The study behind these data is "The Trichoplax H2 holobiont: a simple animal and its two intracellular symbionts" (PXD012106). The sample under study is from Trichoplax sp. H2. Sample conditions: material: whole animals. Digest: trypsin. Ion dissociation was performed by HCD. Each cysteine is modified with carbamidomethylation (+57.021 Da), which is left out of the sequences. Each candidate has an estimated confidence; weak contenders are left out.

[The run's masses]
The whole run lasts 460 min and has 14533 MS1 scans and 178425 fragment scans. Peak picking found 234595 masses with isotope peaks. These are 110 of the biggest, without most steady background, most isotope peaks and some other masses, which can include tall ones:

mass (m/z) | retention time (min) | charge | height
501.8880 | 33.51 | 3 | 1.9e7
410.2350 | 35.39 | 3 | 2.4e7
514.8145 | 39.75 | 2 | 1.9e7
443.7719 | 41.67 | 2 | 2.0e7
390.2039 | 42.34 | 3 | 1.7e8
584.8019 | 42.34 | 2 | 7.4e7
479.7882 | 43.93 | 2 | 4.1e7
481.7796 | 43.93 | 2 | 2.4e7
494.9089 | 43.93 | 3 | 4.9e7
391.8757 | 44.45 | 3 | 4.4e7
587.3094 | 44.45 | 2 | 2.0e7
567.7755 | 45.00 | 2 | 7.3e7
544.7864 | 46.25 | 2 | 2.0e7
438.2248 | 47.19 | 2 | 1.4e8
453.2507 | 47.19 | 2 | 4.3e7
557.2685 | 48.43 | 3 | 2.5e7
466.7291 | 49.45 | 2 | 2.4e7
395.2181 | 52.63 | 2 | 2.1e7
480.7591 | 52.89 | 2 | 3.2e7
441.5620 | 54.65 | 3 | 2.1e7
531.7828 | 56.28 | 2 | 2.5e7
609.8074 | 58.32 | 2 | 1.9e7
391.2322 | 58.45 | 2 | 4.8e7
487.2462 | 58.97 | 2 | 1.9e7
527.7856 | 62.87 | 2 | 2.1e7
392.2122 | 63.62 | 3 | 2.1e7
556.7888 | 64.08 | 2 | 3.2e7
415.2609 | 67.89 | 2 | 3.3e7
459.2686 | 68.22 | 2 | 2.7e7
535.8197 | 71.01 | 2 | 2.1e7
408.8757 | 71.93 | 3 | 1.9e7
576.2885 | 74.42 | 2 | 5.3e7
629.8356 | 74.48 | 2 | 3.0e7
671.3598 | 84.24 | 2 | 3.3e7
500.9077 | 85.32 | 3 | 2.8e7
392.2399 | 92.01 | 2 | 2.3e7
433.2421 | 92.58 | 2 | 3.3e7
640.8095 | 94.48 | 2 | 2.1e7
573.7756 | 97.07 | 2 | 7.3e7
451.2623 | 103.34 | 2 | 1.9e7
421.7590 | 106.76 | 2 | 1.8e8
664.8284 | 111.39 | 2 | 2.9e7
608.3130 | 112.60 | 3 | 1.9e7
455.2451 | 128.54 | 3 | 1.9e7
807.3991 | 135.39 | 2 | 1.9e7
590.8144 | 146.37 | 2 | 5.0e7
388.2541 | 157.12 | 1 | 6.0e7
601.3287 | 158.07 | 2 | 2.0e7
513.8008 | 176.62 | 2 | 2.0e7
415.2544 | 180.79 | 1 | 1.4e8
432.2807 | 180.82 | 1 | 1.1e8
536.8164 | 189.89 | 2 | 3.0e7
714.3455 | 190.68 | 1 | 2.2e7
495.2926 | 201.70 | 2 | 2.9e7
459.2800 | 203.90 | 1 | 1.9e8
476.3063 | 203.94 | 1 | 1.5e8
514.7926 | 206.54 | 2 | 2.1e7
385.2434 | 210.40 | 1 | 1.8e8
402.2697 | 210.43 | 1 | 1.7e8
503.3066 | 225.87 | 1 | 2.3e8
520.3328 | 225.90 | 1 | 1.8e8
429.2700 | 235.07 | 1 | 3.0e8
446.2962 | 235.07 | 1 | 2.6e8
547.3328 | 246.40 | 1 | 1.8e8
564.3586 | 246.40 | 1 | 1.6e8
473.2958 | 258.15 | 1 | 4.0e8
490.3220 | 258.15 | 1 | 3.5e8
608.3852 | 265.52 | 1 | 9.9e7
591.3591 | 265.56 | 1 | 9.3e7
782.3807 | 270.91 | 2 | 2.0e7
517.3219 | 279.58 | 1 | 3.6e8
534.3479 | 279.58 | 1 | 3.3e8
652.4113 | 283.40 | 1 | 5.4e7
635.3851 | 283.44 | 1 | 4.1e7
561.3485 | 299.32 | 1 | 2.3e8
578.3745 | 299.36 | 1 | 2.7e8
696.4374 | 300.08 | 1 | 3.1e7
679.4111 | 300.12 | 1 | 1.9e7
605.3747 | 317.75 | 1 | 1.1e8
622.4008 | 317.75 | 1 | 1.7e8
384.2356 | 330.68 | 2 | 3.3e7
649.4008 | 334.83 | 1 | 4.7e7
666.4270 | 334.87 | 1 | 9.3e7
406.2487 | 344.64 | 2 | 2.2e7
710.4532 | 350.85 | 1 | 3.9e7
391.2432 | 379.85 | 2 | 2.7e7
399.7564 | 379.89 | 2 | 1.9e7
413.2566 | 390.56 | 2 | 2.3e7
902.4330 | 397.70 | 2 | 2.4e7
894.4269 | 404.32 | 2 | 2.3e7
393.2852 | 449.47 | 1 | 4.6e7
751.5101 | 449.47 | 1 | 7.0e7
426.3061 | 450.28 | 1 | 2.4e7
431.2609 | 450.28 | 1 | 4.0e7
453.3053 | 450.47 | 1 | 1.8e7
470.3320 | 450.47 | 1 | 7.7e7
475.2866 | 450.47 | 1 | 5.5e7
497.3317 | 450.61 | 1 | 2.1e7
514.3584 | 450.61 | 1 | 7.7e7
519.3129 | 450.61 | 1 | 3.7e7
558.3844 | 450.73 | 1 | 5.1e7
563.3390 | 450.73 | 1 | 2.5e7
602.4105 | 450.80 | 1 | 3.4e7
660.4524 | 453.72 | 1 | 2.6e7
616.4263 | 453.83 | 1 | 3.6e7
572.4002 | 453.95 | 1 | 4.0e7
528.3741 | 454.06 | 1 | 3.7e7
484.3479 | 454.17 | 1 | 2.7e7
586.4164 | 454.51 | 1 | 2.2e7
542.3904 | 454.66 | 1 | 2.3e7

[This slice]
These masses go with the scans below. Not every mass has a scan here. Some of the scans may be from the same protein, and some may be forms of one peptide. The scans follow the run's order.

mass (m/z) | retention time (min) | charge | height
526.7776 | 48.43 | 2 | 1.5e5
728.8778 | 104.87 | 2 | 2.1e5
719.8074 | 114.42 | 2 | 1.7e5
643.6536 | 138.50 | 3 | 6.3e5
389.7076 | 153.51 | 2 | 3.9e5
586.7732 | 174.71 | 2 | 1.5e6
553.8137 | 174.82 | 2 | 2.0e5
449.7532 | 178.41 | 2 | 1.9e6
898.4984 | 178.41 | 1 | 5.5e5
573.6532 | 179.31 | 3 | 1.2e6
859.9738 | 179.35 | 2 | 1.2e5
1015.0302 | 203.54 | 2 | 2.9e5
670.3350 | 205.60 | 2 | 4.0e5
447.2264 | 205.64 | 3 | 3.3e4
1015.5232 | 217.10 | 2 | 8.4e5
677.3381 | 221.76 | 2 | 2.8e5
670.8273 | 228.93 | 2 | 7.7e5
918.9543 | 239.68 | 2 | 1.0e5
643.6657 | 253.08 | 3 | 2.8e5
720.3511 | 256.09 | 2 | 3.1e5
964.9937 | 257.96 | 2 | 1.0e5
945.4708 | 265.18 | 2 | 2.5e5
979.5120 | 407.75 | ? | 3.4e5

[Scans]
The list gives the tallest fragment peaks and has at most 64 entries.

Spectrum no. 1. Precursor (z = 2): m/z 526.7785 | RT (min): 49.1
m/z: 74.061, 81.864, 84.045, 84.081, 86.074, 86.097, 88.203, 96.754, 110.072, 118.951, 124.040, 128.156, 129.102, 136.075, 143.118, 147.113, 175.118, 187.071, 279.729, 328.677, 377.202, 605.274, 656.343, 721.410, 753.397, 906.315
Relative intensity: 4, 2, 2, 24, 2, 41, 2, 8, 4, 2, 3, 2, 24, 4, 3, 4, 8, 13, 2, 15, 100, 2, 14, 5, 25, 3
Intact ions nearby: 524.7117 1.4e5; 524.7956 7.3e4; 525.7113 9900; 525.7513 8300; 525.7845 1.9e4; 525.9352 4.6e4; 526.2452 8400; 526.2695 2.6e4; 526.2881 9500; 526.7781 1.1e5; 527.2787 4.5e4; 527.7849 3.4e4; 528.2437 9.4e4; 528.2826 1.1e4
Peptide: EGIPPQQQR
Conf.: 0.70
What each peak is: immonium E-H2O (84.045), immonium L/I (86.097), y1 (175.118), b2 (187.071), y5^2+ (328.677), y6^2+ (377.202), y5 (656.343), y6 (753.397)

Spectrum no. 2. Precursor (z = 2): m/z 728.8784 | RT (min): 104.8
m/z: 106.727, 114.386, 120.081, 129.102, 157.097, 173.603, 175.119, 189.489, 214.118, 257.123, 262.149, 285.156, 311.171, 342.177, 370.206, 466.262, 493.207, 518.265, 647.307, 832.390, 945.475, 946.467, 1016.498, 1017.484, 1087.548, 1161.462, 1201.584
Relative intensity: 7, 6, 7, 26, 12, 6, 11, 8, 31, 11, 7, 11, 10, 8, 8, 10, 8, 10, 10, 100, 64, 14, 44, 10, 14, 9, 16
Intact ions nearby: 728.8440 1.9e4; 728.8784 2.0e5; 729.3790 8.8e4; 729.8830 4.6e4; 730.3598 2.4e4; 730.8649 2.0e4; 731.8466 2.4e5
Peptide: GVVNAALGQEQQSR
Conf.: 0.99
What each peak is: a2 (129.102), b2 (157.097), y1 (175.119), internal VN (214.118), internal QQ (257.123), y2 (262.149), internal VNA (285.156), b4 (370.206), y4 (518.265), y5 (647.307), y7 (832.390), y8 (945.475), y9 (1016.498), y10 (1087.548), y11 (1201.584)

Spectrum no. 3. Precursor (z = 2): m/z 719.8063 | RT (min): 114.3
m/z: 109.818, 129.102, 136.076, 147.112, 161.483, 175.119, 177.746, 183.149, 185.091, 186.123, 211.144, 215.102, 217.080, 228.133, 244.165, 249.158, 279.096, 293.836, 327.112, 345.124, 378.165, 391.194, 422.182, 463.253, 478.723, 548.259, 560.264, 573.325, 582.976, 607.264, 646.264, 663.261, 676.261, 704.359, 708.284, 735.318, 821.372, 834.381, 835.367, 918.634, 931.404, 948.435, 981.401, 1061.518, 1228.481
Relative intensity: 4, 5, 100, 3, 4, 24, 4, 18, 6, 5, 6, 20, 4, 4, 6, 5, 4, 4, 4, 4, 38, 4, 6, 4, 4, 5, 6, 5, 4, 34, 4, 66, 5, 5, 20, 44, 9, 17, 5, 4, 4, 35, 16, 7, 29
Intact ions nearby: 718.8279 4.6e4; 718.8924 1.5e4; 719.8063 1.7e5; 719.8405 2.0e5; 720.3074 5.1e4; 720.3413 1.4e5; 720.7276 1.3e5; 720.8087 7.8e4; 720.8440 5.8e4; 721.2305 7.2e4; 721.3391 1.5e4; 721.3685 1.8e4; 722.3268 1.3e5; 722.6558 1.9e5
Peptide: LPSCCLCCNVR
Conf.: 0.99
What each peak is: y1 (175.119), a2 (183.149), b2 (211.144), internal PSC-H2O (327.112), internal PSC (345.124), y4 (548.259), y10^2+ (663.261), y5 (708.284), y6 (821.372), y7 (981.401)
Looks chimeric with: VDYINVQGQSCR [z=2] - b2 (215.102), b3 (378.165), y3 (422.182), y5 (607.264), b6 (704.359), y6 (735.318), y7 (834.381), y9 (1061.518)

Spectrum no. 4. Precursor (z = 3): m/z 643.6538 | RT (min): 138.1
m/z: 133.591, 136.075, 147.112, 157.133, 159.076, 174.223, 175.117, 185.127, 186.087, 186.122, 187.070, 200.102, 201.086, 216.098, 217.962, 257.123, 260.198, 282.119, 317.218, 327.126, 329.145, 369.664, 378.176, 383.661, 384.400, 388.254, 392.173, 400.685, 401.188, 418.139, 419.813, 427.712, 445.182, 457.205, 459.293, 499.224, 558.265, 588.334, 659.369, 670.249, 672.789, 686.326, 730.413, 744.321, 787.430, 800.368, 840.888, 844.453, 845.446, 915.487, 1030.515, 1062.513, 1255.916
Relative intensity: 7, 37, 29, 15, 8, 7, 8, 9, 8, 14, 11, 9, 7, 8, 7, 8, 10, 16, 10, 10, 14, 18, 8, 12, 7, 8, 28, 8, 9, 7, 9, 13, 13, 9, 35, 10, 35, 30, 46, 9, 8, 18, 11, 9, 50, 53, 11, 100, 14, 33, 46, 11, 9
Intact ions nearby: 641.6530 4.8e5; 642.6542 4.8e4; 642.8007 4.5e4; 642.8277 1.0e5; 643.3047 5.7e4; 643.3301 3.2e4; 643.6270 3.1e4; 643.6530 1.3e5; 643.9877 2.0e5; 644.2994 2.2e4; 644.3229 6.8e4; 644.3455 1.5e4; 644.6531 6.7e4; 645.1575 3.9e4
Peptide: SGHYIQNVDAGGAAEAAGLK
Conf.: 0.99
What each peak is: immonium Y (136.075), y1 (147.112), internal DA-CO (159.076), internal AGG (186.087), internal DA (187.070), internal GAA (200.102), internal AE (201.086), internal AGGA (257.123), y2 (260.198), b3 (282.119), y3 (317.218), internal NVD (329.145), y4 (388.254), b7-NH3^2+ (392.173), b7^2+ (400.685), b4 (445.182), internal QNVD (457.205), y5 (459.293), b9-NH3^2+ (499.224), b5 (558.265), y6 (588.334), y7 (659.369), b6 (686.326), y8 (730.413), y9 (787.430), b7 (800.368), y10 (844.453), y11 (915.487), y12 (1030.515)

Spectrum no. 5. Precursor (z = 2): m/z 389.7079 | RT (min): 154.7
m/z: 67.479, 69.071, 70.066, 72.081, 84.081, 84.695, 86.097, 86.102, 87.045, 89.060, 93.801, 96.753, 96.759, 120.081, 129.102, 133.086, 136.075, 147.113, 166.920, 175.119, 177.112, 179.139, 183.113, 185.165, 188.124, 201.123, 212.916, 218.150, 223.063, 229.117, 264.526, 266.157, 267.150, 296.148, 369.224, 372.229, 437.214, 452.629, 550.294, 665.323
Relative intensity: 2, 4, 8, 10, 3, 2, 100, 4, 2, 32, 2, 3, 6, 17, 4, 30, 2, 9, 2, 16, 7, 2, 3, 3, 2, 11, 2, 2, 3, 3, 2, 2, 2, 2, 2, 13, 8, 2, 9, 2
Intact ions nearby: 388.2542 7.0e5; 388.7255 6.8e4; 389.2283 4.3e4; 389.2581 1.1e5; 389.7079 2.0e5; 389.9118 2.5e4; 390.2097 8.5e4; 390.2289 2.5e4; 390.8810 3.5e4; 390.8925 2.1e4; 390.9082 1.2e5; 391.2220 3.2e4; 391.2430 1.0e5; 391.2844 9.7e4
Peptide: LDANFAK
Conf.: 0.55
What each peak is: immonium K-NH3 (84.081), immonium L/I (86.097), immonium F (120.081), y1-H2O (129.102), y1 (147.113), a2 (201.123), y2 (218.150), b2 (229.117), y5 (550.294), y6 (665.323)

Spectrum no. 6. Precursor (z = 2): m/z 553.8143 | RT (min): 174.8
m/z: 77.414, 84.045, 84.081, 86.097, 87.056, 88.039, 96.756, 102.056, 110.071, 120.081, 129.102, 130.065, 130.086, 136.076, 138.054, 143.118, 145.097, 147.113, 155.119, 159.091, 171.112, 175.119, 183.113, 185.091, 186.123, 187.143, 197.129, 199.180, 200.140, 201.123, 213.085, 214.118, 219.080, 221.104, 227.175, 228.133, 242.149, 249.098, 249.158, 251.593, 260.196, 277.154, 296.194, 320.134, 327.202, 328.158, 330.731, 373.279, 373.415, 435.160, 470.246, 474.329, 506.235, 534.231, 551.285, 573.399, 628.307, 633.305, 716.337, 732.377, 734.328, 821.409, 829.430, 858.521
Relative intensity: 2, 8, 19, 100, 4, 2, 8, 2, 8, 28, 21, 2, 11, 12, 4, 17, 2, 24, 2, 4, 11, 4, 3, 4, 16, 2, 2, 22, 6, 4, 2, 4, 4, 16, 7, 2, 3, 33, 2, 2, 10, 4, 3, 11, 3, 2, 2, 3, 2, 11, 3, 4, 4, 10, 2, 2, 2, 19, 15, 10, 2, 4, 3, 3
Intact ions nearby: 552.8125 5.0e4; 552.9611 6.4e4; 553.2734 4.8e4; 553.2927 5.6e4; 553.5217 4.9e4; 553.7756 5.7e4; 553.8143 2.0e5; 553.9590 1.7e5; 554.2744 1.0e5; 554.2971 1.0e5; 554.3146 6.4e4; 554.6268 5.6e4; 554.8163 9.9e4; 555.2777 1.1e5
Peptide: (pyro)-QHADVVTLIK
Conf.: 0.99
What each peak is: a1 (84.045), immonium K-NH3 (84.081), immonium L/I (86.097), immonium D (88.039), immonium H (110.071), y1-H2O (129.102), y1-NH3 (130.086), y1 (147.113), internal VT-H2O (183.113), internal LI-CO (199.180), internal VT (201.123), a2 (221.104), internal LI (227.175), b2 (249.098), y2 (260.196), b3 (320.134), y3 (373.279), b4 (435.160), y4 (474.329), a5 (506.235), b5 (534.231), y5 (573.399), b6 (633.305), b7-H2O (716.337), b8-H2O (829.430), y8 (858.521)

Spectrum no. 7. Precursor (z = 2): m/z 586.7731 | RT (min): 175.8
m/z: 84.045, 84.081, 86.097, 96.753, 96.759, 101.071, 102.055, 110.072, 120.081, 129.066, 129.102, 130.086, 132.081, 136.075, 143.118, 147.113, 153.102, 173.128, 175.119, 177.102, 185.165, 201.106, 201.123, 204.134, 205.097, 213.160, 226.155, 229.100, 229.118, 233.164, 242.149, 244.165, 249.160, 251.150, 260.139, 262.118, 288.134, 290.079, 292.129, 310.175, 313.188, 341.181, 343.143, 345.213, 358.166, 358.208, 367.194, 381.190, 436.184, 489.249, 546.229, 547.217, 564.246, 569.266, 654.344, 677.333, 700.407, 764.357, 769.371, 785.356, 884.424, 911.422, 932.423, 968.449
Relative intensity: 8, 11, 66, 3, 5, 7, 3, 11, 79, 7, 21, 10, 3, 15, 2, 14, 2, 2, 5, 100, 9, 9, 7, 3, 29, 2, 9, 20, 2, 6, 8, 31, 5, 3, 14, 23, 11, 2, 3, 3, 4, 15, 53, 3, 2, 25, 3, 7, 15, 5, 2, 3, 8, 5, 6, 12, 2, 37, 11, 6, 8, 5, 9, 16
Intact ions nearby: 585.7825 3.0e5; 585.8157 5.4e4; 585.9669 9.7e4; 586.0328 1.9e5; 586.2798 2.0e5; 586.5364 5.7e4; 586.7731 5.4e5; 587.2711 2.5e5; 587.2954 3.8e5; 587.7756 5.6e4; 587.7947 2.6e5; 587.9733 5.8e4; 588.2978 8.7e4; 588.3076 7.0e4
Peptide: GFGFSLQCEK
Conf.: 0.99
What each peak is: immonium E-H2O (84.045), immonium K-NH3 (84.081), immonium L/I (86.097), immonium Q (101.071), immonium E (102.055), immonium F (120.081), y1-H2O (129.102), y1-NH3 (130.086), y1 (147.113), internal SL-CO (173.128), a2 (177.102), internal SL (201.123), b2 (205.097), b3 (262.118), internal CE (290.079), internal GFS (292.129), y3 (436.184), y4-H2O (546.229), y4-NH3 (547.217), y4 (564.246), y5 (677.333), y6 (764.357), y7 (911.422), y8 (968.449)
Looks chimeric with: AGLYDLSSYGK [z=2] - b2 (129.066), y2 (204.134), b3 (242.149), y3 (367.194), y6 (654.344), y7 (769.371)

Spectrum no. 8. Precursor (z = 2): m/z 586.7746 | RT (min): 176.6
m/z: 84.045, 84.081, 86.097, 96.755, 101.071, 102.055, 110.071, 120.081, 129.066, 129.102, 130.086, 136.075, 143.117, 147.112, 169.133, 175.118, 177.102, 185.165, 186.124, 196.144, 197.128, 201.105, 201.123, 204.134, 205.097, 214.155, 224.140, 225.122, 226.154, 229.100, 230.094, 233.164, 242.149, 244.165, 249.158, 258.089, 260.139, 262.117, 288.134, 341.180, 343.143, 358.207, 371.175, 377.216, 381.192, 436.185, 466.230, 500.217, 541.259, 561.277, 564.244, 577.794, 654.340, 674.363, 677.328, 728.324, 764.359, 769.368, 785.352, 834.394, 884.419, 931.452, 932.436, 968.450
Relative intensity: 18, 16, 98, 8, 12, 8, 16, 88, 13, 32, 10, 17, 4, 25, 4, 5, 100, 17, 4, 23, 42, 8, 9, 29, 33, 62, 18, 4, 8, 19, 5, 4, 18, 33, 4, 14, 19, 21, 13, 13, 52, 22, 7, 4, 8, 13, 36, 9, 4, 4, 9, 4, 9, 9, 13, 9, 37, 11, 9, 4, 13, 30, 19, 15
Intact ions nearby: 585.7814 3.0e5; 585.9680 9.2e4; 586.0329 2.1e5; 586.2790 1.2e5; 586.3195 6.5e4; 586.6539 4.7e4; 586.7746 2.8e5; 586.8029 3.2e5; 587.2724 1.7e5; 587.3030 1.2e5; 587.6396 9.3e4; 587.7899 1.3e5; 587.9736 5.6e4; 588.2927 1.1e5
The same precursor as scan 7. The peaks in common include scan 7's b2, b3, y1, y3, y4, y5, y6 and y8.
Peptide: GFGFSLQCEK
Conf.: 0.99
What each peak is: immonium E-H2O (84.045), immonium K-NH3 (84.081), immonium L/I (86.097), immonium Q (101.071), immonium E (102.055), immonium F (120.081), y1-H2O (129.102), y1-NH3 (130.086), y1 (147.112), a2 (177.102), b2 (205.097), b3 (262.117), y3 (436.185), y4 (564.244), y5 (677.328), y6 (764.359), y8 (968.450)
Looks chimeric with: AGLYDLSSYGK [z=2] - b2 (129.066), y2 (204.134), b3 (242.149), y5 (541.259), y6 (654.340), y7 (769.368), y8 (932.436)

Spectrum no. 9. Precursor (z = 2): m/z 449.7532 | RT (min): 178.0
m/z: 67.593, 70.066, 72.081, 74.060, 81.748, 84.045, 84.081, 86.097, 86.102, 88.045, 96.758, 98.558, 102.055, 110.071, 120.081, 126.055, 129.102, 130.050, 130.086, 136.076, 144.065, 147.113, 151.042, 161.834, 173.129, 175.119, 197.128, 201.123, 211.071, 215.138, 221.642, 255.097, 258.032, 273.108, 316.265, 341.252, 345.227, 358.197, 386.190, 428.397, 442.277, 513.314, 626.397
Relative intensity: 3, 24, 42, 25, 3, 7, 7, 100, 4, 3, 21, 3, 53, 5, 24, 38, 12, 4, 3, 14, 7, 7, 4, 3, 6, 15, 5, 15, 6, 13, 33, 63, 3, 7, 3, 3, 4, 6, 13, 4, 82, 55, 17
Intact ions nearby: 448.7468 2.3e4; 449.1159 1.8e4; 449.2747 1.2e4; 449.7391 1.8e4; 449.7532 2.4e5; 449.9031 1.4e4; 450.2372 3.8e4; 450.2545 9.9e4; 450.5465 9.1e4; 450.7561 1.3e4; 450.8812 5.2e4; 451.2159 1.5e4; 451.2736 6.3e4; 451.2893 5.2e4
Peptide: (ac)-TEIAPGIR
Conf.: 0.99
What each peak is: immonium P (70.066), immonium T (74.060), immonium E-H2O (84.045), immonium L/I (86.097), immonium E (102.055), b1 (144.065), y1 (175.119), y4^2+ (221.642), b2-H2O (255.097), b2 (273.108), y3 (345.227), a3 (358.197), b3 (386.190), y4 (442.277), y5 (513.314), y6 (626.397)

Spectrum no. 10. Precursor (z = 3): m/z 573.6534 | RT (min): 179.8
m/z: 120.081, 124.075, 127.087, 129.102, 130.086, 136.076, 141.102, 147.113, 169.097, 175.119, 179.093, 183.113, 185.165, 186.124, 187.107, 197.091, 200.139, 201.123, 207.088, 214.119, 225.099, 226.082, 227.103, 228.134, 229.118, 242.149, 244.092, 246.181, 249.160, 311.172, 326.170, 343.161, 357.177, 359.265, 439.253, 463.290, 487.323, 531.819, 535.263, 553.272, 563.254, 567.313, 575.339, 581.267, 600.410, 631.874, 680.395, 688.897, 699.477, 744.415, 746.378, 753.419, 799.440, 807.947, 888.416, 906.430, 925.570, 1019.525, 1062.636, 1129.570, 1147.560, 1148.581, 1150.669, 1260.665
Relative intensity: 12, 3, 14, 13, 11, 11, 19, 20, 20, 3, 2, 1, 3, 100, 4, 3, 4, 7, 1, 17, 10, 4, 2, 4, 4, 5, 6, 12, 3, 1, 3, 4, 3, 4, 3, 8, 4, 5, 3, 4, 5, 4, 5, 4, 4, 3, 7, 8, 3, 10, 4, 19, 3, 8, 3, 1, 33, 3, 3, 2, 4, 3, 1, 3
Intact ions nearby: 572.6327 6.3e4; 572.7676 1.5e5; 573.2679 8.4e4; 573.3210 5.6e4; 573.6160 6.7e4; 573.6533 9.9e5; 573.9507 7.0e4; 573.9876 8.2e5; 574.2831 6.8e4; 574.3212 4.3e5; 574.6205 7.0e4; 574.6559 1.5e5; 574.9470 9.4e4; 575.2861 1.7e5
Peptide: NVENLSHPEVIQIVK
Conf.: 0.99
What each peak is: y1-H2O (129.102), y1-NH3 (130.086), y1 (147.113), internal LS-H2O (183.113), a2 (186.124), b2-NH3 (197.091), internal NL-CO (200.139), internal LS (201.123), internal SH-H2O (207.088), b2 (214.119), internal SH (225.099), internal EN-H2O (226.082), internal PE (227.103), internal NL (228.134), internal VE (229.118), internal IQ (242.149), internal EN (244.092), y2 (246.181), internal PEV (326.170), b3 (343.161), internal ENL (357.177), y3 (359.265), internal PEVI (439.253), y8^2+ (463.290), y4 (487.323), y9^2+ (531.819), internal PEVIQ (567.313), y10^2+ (575.339), y5 (600.410), y11^2+ (631.874), internal PEVIQI (680.395), y12^2+ (688.897), y6 (699.477), y13-H2O^2+ (744.415), y13^2+ (753.419), y8 (925.570), y9 (1062.636)

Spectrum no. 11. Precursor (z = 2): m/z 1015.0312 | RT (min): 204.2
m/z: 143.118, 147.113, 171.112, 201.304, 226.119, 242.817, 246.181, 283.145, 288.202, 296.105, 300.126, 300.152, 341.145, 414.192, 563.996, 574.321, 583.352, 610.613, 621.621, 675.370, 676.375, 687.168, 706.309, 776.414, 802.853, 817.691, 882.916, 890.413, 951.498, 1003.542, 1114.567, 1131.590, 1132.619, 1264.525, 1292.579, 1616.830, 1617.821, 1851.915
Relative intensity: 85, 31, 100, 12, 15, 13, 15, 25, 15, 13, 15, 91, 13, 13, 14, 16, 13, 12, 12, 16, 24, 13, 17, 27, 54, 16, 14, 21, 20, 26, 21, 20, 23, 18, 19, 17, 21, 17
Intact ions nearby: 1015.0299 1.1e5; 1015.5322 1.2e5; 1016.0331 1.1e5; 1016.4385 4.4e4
Peptide: AVEINGTNVQNLTTNDVVK
Conf.: 0.99
What each peak is: a2 (143.118), y1 (147.113), b2 (171.112), y2 (246.181), b3 (300.152), y5 (574.321), y6 (675.370), y7 (776.414), y9 (1003.542), y10-NH3 (1114.567), y10 (1131.590), y15 (1616.830), y15 isotope (1617.821)

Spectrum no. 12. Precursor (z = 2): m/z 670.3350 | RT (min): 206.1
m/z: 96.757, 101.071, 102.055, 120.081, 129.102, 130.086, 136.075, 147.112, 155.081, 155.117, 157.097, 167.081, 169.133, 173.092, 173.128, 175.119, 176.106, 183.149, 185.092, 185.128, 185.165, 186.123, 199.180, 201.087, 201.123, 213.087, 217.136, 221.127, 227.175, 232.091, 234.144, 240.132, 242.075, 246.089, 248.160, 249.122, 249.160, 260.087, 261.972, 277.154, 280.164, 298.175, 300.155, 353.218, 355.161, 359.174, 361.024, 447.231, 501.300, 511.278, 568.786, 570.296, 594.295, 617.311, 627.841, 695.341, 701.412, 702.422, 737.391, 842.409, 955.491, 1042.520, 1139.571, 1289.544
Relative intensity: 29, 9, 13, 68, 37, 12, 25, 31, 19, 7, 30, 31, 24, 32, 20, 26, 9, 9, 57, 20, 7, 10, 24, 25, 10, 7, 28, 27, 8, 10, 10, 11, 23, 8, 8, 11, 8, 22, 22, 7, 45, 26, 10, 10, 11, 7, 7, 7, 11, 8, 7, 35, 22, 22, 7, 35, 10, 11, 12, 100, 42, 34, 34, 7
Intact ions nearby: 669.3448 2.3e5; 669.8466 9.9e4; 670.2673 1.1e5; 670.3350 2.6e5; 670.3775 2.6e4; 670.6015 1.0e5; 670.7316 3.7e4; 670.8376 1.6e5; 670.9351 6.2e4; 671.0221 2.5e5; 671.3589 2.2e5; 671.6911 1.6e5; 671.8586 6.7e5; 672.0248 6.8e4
Peptide: AEPSIFTFNGTR
Conf.: 0.99
What each peak is: immonium E (102.055), immonium F (120.081), a2 (173.092), y1 (175.119), b2 (201.087), internal PSI-H2O (280.164), internal PSI (298.175), y4 (447.231), y10^2+ (570.296), y5 (594.295), y6 (695.341), y7 (842.409), y8 (955.491), y9 (1042.520), y10 (1139.571)

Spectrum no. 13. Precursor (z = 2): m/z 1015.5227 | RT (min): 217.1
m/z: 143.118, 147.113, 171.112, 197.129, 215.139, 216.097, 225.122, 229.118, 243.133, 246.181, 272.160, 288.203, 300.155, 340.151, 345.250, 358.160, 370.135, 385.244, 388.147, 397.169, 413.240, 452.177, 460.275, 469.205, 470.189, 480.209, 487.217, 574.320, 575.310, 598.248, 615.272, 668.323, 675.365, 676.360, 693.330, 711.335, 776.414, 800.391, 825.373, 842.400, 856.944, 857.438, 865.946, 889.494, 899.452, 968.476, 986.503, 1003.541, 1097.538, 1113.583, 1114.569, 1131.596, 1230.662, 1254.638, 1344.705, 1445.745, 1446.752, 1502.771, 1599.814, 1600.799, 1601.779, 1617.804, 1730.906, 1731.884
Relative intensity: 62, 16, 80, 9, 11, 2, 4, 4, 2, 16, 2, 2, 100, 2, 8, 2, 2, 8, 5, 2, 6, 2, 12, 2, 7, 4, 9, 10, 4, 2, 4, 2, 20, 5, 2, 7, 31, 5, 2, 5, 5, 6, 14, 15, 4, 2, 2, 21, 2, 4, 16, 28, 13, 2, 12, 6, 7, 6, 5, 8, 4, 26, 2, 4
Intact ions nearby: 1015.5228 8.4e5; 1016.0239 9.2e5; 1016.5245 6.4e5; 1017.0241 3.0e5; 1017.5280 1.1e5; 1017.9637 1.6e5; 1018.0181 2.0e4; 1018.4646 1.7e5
Compared with scan 11, the neutral mass is about 0.98 Da heavier. The peaks in common include scan 11's b3, y1, y2, y5, y6, y7, y9 and y10. Shifted by that mass: that scan's y15 to 1617.804.
Peptide: AVEIN(deam)GTNVQNLTTNDVVK
Conf.: 0.99
What each peak is: a2 (143.118), y1 (147.113), b2 (171.112), internal LT-H2O (197.129), internal LT (215.139), internal TN (216.097), internal EI-H2O (225.122), internal VE (229.118), internal EI (243.133), y2 (246.181), a3 (272.160), b3 (300.155), internal EIN(deam)-H2O (340.151), y3 (345.250), internal EIN(deam) (358.160), a4 (385.244), internal N(deam)GTN (388.147), b4 (413.240), y4 (460.275), y5 (574.320), b7-H2O (668.323), y6 (675.365), y7 (776.414), y16-H2O^2+ (856.944), y16-NH3^2+ (857.438), y16^2+ (865.946), y8 (889.494), b9 (899.452), y9-NH3 (986.503), y9 (1003.541), y10-H2O (1113.583), y10-NH3 (1114.569), y10 (1131.596), y11 (1230.662), b12 (1254.638), y12 (1344.705), y13 (1445.745), y13 isotope (1446.752), y14 (1502.771), y15-H2O (1599.814), y15-NH3 (1600.799), y15 (1617.804), y16 (1730.906)

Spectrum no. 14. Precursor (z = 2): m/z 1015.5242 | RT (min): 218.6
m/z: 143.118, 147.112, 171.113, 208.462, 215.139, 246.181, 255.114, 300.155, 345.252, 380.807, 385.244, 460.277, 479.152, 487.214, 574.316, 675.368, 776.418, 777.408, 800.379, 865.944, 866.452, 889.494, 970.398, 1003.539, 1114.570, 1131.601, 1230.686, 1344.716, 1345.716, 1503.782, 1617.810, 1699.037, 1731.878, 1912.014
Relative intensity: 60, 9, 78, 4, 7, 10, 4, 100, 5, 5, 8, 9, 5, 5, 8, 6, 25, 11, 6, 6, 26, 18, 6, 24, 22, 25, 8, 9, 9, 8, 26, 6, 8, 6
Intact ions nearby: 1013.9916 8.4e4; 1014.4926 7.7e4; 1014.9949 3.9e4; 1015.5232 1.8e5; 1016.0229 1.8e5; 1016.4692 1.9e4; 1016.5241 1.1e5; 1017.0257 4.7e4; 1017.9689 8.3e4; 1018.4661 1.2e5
The same precursor as scan 13, but 2 min later. The peaks in common include scan 13's y7, y8, y9, y10, y11, y12, y15 and y16^2+.
Peptide: AVEIN(deam)GTNVQNLTTNDVVK
Conf.: 0.80
Runners-up: AVEINGTN(deam)VQNLTTNDVVK (confidence 0.15)
The peaks do not settle the modification site.
What each peak is under the best match: a2 (143.118), y1 (147.112), b2 (171.113), internal LT (215.139), y2 (246.181), b3 (300.155), y3 (345.252), y4 (460.277), y5 (574.316), y6 (675.368), y7 (776.418), b8 (800.379), y16^2+ (865.944), y8 (889.494), y9 (1003.539), y10-NH3 (1114.570), y10 (1131.601), y11 (1230.686), y12 (1344.716), y12 isotope (1345.716), y15 (1617.810)

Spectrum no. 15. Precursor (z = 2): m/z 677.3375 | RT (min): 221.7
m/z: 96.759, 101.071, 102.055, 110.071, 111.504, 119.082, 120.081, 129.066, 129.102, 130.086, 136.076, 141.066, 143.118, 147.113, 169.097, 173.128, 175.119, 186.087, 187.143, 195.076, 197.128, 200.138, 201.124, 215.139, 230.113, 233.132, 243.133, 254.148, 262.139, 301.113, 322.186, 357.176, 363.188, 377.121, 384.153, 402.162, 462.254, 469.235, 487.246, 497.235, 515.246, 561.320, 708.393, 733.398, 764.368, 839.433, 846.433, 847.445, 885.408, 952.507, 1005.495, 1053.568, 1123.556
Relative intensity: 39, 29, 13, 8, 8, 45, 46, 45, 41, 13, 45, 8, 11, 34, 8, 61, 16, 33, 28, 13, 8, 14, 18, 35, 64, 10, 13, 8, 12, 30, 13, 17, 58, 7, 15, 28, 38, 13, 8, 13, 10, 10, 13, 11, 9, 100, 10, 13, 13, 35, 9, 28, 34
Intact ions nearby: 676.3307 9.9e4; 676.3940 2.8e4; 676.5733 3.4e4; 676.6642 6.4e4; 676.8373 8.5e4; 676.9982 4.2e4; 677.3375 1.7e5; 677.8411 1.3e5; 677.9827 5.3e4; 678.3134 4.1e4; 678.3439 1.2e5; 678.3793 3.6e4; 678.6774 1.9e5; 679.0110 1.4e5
Peptide: AGGDTIMFVVTDK
Conf.: 0.99
What each peak is: a2 (101.071), immonium F (120.081), b2 (129.066), y1-H2O (129.102), y1-NH3 (130.086), y1 (147.113), internal VT-CO (173.128), b3 (186.087), internal TI-CO (187.143), internal TI-H2O (197.128), internal VT (201.124), internal TI (215.139), y2 (262.139), b4 (301.113), y3 (363.188), b5-H2O (384.153), b5 (402.162), y4 (462.254), b6-H2O (497.235), b6 (515.246), y5 (561.320), y6 (708.393), y7 (839.433), y9 (1053.568)

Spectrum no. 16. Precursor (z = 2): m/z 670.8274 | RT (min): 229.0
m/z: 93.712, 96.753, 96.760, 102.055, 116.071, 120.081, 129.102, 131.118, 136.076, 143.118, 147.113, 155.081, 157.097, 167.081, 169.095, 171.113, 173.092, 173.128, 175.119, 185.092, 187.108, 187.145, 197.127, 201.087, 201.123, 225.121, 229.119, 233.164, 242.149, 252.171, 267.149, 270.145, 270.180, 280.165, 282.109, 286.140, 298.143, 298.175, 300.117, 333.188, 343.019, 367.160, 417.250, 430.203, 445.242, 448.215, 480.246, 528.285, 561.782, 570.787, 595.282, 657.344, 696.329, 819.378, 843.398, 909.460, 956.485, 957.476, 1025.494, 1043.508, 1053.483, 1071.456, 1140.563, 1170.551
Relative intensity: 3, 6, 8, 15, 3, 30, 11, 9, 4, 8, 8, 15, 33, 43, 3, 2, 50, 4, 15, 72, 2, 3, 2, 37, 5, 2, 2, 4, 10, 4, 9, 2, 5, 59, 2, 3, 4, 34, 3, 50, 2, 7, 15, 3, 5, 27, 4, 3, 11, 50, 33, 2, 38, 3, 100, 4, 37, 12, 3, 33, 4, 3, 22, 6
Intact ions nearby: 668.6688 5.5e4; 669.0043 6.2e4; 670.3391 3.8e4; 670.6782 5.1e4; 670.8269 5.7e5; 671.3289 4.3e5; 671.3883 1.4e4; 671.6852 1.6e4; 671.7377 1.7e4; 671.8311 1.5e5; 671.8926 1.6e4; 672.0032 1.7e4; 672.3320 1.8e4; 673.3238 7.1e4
Against scan 12, this peptide measures about 0.98 Da heavier. The peaks in common include that scan's b2 and y1. Shifted by that mass: scan 12's y4 to 448.215, y5 to 595.282, y6 to 696.329, y7 to 843.398, y8 to 956.485.
Peptide: AEPSIFTFN(deam)GTR
Conf.: 0.99
What each peak is: immonium E (102.055), immonium F (120.081), internal PS-CO (157.097), internal PS-H2O (167.081), a2 (173.092), internal SI-CO (173.128), y1 (175.119), internal PS (185.092), b2 (201.087), internal SI (201.123), a3 (270.145), internal PSI-H2O (280.165), b3 (298.143), internal PSI (298.175), y3 (333.188), b4-H2O (367.160), y4-H2O (430.203), internal PSIF (445.242), y4 (448.215), b5-H2O (480.246), y10-H2O^2+ (561.782), y10^2+ (570.787), y5 (595.282), y6 (696.329), y7 (843.398), y8 (956.485), y9-H2O (1025.494), y9 (1043.508), y10 (1140.563)

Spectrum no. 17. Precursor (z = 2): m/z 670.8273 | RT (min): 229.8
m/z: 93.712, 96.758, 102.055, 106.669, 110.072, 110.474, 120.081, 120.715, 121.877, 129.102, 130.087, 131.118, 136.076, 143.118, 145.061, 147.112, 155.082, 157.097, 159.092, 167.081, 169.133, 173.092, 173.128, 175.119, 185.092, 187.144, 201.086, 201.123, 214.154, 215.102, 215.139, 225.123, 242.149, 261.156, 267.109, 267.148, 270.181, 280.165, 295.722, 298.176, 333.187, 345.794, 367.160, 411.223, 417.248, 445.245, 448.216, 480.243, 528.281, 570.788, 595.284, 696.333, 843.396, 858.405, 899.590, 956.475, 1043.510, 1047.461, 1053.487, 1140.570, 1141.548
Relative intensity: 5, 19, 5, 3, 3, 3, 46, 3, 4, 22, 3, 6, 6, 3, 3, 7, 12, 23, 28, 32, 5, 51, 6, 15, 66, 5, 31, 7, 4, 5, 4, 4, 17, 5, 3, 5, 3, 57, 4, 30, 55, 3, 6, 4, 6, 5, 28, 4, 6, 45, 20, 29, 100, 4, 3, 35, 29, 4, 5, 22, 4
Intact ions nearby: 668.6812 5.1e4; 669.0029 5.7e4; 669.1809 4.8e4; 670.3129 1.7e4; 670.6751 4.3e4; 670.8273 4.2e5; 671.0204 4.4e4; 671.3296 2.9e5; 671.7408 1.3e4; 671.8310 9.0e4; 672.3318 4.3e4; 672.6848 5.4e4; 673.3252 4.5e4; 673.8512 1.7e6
Same precursor as scan 16. Recurring here: that scan's y4, y5, y6, y7, y8, y9, y10 and y10^2+.
Peptide: AEPSIFTFN(deam)GTR
Conf.: 0.99
What each peak is: immonium E (102.055), immonium F (120.081), internal PS-CO (157.097), internal PS-H2O (167.081), a2 (173.092), internal SI-CO (173.128), y1 (175.119), internal PS (185.092), b2 (201.086), internal SI (201.123), internal PSI-H2O (280.165), internal PSI (298.176), y3 (333.187), b4-H2O (367.160), internal PSIF (445.245), y4 (448.216), b5-H2O (480.243), y10^2+ (570.788), y5 (595.284), y6 (696.333), y7 (843.396), y8 (956.475), y9 (1043.510), b10-H2O (1047.461), y10 (1140.570)

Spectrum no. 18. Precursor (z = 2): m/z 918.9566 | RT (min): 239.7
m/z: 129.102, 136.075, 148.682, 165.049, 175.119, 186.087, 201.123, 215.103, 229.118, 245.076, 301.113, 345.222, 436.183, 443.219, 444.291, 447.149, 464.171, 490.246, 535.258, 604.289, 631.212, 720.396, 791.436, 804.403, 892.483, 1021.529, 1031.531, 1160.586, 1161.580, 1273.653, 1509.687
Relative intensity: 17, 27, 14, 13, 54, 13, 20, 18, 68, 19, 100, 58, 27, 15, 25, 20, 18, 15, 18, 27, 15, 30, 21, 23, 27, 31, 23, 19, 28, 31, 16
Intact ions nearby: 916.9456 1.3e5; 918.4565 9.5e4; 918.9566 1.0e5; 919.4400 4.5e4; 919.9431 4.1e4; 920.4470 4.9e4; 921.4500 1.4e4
Peptide: ANDYVIEINSINVEDK at M+1
Conf.: 0.99
What each peak is: y1-H2O (129.102), immonium Y (136.075), b2 (186.087), b3 (301.113), b4-NH3 (447.149), b4 (464.171), y4 (490.246), y5 (604.289), y7 (804.403), y9 (1031.531), y10 (1160.586), y10 isotope (1161.580), y11 (1273.653)

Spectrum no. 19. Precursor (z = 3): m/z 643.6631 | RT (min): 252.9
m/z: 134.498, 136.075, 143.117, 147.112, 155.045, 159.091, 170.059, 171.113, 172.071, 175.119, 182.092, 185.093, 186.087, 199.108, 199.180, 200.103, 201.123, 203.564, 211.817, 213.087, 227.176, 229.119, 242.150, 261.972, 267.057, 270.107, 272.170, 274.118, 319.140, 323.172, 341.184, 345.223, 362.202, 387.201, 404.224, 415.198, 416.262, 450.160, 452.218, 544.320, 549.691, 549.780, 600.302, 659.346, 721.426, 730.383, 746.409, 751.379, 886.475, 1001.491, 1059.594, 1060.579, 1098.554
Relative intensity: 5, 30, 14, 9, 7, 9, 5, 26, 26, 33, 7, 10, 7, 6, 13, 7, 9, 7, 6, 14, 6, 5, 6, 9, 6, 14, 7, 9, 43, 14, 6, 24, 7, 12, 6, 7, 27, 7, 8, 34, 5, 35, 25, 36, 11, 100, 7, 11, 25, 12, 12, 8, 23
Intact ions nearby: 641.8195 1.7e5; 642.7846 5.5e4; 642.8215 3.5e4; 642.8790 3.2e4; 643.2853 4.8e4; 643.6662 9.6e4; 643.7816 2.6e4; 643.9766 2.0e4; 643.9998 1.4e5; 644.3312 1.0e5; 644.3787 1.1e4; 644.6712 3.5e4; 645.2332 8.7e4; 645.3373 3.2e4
Peptide: GNFIQAVTPDGVADQAGLR
Conf.: 0.99
What each peak is: internal AV-CO (143.117), b2-NH3 (155.045), internal AV (171.113), b2 (172.071), y1 (175.119), internal PD-CO (185.093), internal TP (199.108), internal QA (200.103), internal VT (201.123), internal PD (213.087), internal IQ (242.150), internal PDG (270.107), b3 (319.140), y3 (345.223), b4-NH3 (415.198), y4 (416.262), y5 (544.320), y11^2+ (549.780), y12^2+ (600.302), y6 (659.346), b7 (730.383), y9 (886.475), y10 (1001.491), y11 (1098.554)

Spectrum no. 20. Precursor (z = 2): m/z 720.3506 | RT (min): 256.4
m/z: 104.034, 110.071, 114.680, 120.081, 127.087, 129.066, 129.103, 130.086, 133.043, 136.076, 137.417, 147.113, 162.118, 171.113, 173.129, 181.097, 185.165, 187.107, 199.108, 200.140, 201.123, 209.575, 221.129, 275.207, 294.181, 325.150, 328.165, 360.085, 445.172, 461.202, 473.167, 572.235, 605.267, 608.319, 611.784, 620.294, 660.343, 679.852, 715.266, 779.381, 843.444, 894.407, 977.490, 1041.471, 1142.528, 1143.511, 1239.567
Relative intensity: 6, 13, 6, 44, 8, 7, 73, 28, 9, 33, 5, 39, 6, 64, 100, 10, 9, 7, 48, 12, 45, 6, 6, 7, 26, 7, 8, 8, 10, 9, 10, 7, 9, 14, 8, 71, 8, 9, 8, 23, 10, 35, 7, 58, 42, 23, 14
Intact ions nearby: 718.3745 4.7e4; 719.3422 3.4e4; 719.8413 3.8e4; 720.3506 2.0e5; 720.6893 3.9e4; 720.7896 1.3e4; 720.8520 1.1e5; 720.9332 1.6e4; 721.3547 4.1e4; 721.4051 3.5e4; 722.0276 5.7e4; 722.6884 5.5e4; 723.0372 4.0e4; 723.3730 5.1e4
Peptide: SLPTFDGNWQFK
Conf.: 0.99
What each peak is: immonium F (120.081), y1-H2O (129.103), y1-NH3 (130.086), y1 (147.113), internal PT-CO (171.113), a2 (173.129), internal PT-H2O (181.097), internal PT (199.108), b2 (201.123), y2 (294.181), internal PTFD (461.202), y4 (608.319), y10-NH3^2+ (611.784), y10^2+ (620.294), y6 (779.381), y7 (894.407), y8 (1041.471), y9 (1142.528), y10 (1239.567)

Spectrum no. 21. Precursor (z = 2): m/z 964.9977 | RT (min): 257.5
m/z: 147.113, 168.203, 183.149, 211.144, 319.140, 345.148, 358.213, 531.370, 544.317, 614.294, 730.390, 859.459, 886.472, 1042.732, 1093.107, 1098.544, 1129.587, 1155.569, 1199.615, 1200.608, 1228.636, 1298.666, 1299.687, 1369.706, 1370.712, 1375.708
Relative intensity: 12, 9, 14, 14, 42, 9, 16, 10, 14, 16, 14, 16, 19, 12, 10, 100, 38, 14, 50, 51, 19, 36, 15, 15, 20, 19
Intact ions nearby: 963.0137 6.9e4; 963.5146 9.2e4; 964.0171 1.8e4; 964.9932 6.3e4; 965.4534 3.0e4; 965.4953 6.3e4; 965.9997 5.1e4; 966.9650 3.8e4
Same neutral mass as scan 19, in a different charge state, but 5 min later. Shared peaks include scan 19's b3, b7, y5, y9 and y11.
Peptide: GNFIQAVTPDGVADQAGLR
Conf.: 0.90
What each peak is: b3 (319.140), y5 (544.317), b6-NH3 (614.294), b7 (730.390), y9 (886.472), y11 (1098.544), b12 (1199.615), b12 isotope (1200.608), y13 (1298.666), y14 (1369.706), y14 isotope (1370.712)

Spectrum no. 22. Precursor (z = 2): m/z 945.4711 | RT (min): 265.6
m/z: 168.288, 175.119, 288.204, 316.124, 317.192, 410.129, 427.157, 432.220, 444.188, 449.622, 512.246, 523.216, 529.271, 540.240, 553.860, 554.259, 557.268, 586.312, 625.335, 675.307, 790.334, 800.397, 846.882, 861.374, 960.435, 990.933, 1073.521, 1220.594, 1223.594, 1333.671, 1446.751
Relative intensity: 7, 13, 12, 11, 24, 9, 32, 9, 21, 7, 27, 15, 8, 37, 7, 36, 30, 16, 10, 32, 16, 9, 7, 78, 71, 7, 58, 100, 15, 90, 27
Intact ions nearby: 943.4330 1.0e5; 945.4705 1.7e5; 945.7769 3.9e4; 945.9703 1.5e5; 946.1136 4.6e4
Peptide: SGGNQILFLVADNEDAAR
Conf.: 0.99
What each peak is: y1 (175.119), b4 (316.124), y3 (317.192), b5-NH3 (427.157), y4 (432.220), b5 (444.188), a6 (529.271), b6-NH3 (540.240), b6 (557.268), y6 (675.307), y7 (790.334), b8-NH3 (800.397), y8 (861.374), y9 (960.435), y10 (1073.521), y11 (1220.594), y12 (1333.671), y13 (1446.751)

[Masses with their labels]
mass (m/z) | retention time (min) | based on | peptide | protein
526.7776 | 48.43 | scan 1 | EGIPPQQQR (uncertain) | Ubiquitin-like protein NEDD8 (B3RVF2), if the peptide is right
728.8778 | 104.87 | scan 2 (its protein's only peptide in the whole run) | GVVNAALGQEQQSR | Intraflagellar transport protein 56 (B3S987) (rests on one peptide)
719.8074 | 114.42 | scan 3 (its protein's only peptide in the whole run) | LPSCCLCCNVR | Lysosomal-associated transmembrane protein 4B (B3S2D1) (rests on one peptide)
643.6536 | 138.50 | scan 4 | SGHYIQNVDAGGAAEAAGLK | PDZ domain-containing protein (B3RLQ2)
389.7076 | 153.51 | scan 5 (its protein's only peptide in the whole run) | LDANFAK (uncertain) | non-specific serine/threonine protein kinase (B3RL12), if the peptide is right (rests on one peptide)
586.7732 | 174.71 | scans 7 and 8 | GFGFSLQCEK | PDZ domain-containing protein (B3RLQ2)
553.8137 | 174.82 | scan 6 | (pyro)-QHADVVTLIK | PDZ domain-containing protein (B3RLQ2)
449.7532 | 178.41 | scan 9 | (ac)-TEIAPGIR | PDZ domain-containing protein (B3RLQ2)
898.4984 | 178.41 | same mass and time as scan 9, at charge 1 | (ac)-TEIAPGIR | PDZ domain-containing protein (B3RLQ2)
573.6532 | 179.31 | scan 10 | NVENLSHPEVIQIVK | PDZ domain-containing protein (B3RLQ2)
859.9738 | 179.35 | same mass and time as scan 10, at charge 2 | NVENLSHPEVIQIVK | PDZ domain-containing protein (B3RLQ2)
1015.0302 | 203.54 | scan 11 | AVEINGTNVQNLTTNDVVK | PDZ domain-containing protein (B3RLQ2)
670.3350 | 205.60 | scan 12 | AEPSIFTFNGTR | PDZ domain-containing protein (B3RLQ2)
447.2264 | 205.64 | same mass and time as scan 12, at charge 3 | AEPSIFTFNGTR | PDZ domain-containing protein (B3RLQ2)
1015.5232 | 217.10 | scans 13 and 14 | AVEIN(deam)GTNVQNLTTNDVVK | PDZ domain-containing protein (B3RLQ2)
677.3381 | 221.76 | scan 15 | AGGDTIMFVVTDK | PDZ domain-containing protein (B3RLQ2)
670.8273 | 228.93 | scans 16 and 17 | AEPSIFTFN(deam)GTR | PDZ domain-containing protein (B3RLQ2)
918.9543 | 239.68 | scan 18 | ANDYVIEINSINVEDK at M+1 | PDZ domain-containing protein (B3RLQ2)
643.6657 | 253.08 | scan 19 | GNFIQAVTPDGVADQAGLR | PDZ domain-containing protein (B3RLQ2)
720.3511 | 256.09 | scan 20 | SLPTFDGNWQFK | PDZ domain-containing protein (B3RLQ2)
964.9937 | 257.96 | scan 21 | GNFIQAVTPDGVADQAGLR | PDZ domain-containing protein (B3RLQ2)
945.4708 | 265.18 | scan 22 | SGGNQILFLVADNEDAAR | PDZ domain-containing protein (B3RLQ2)
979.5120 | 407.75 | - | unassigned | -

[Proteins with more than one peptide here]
- Scans 4, 6, 7, 8, 9, 10, 11, 12, 13, 14, 15, 16, 17, 18, 19, 20, 21 and 22: 12 peptides of PDZ domain-containing protein (TRIADDRAFT_52081, B3RLQ2, Trichoplax adhaerens). These scans cover residues 2-9, 31-94, 169-187, 220-231, 407-416, 420-438, 450-477 and 513-524 of its 531 residues.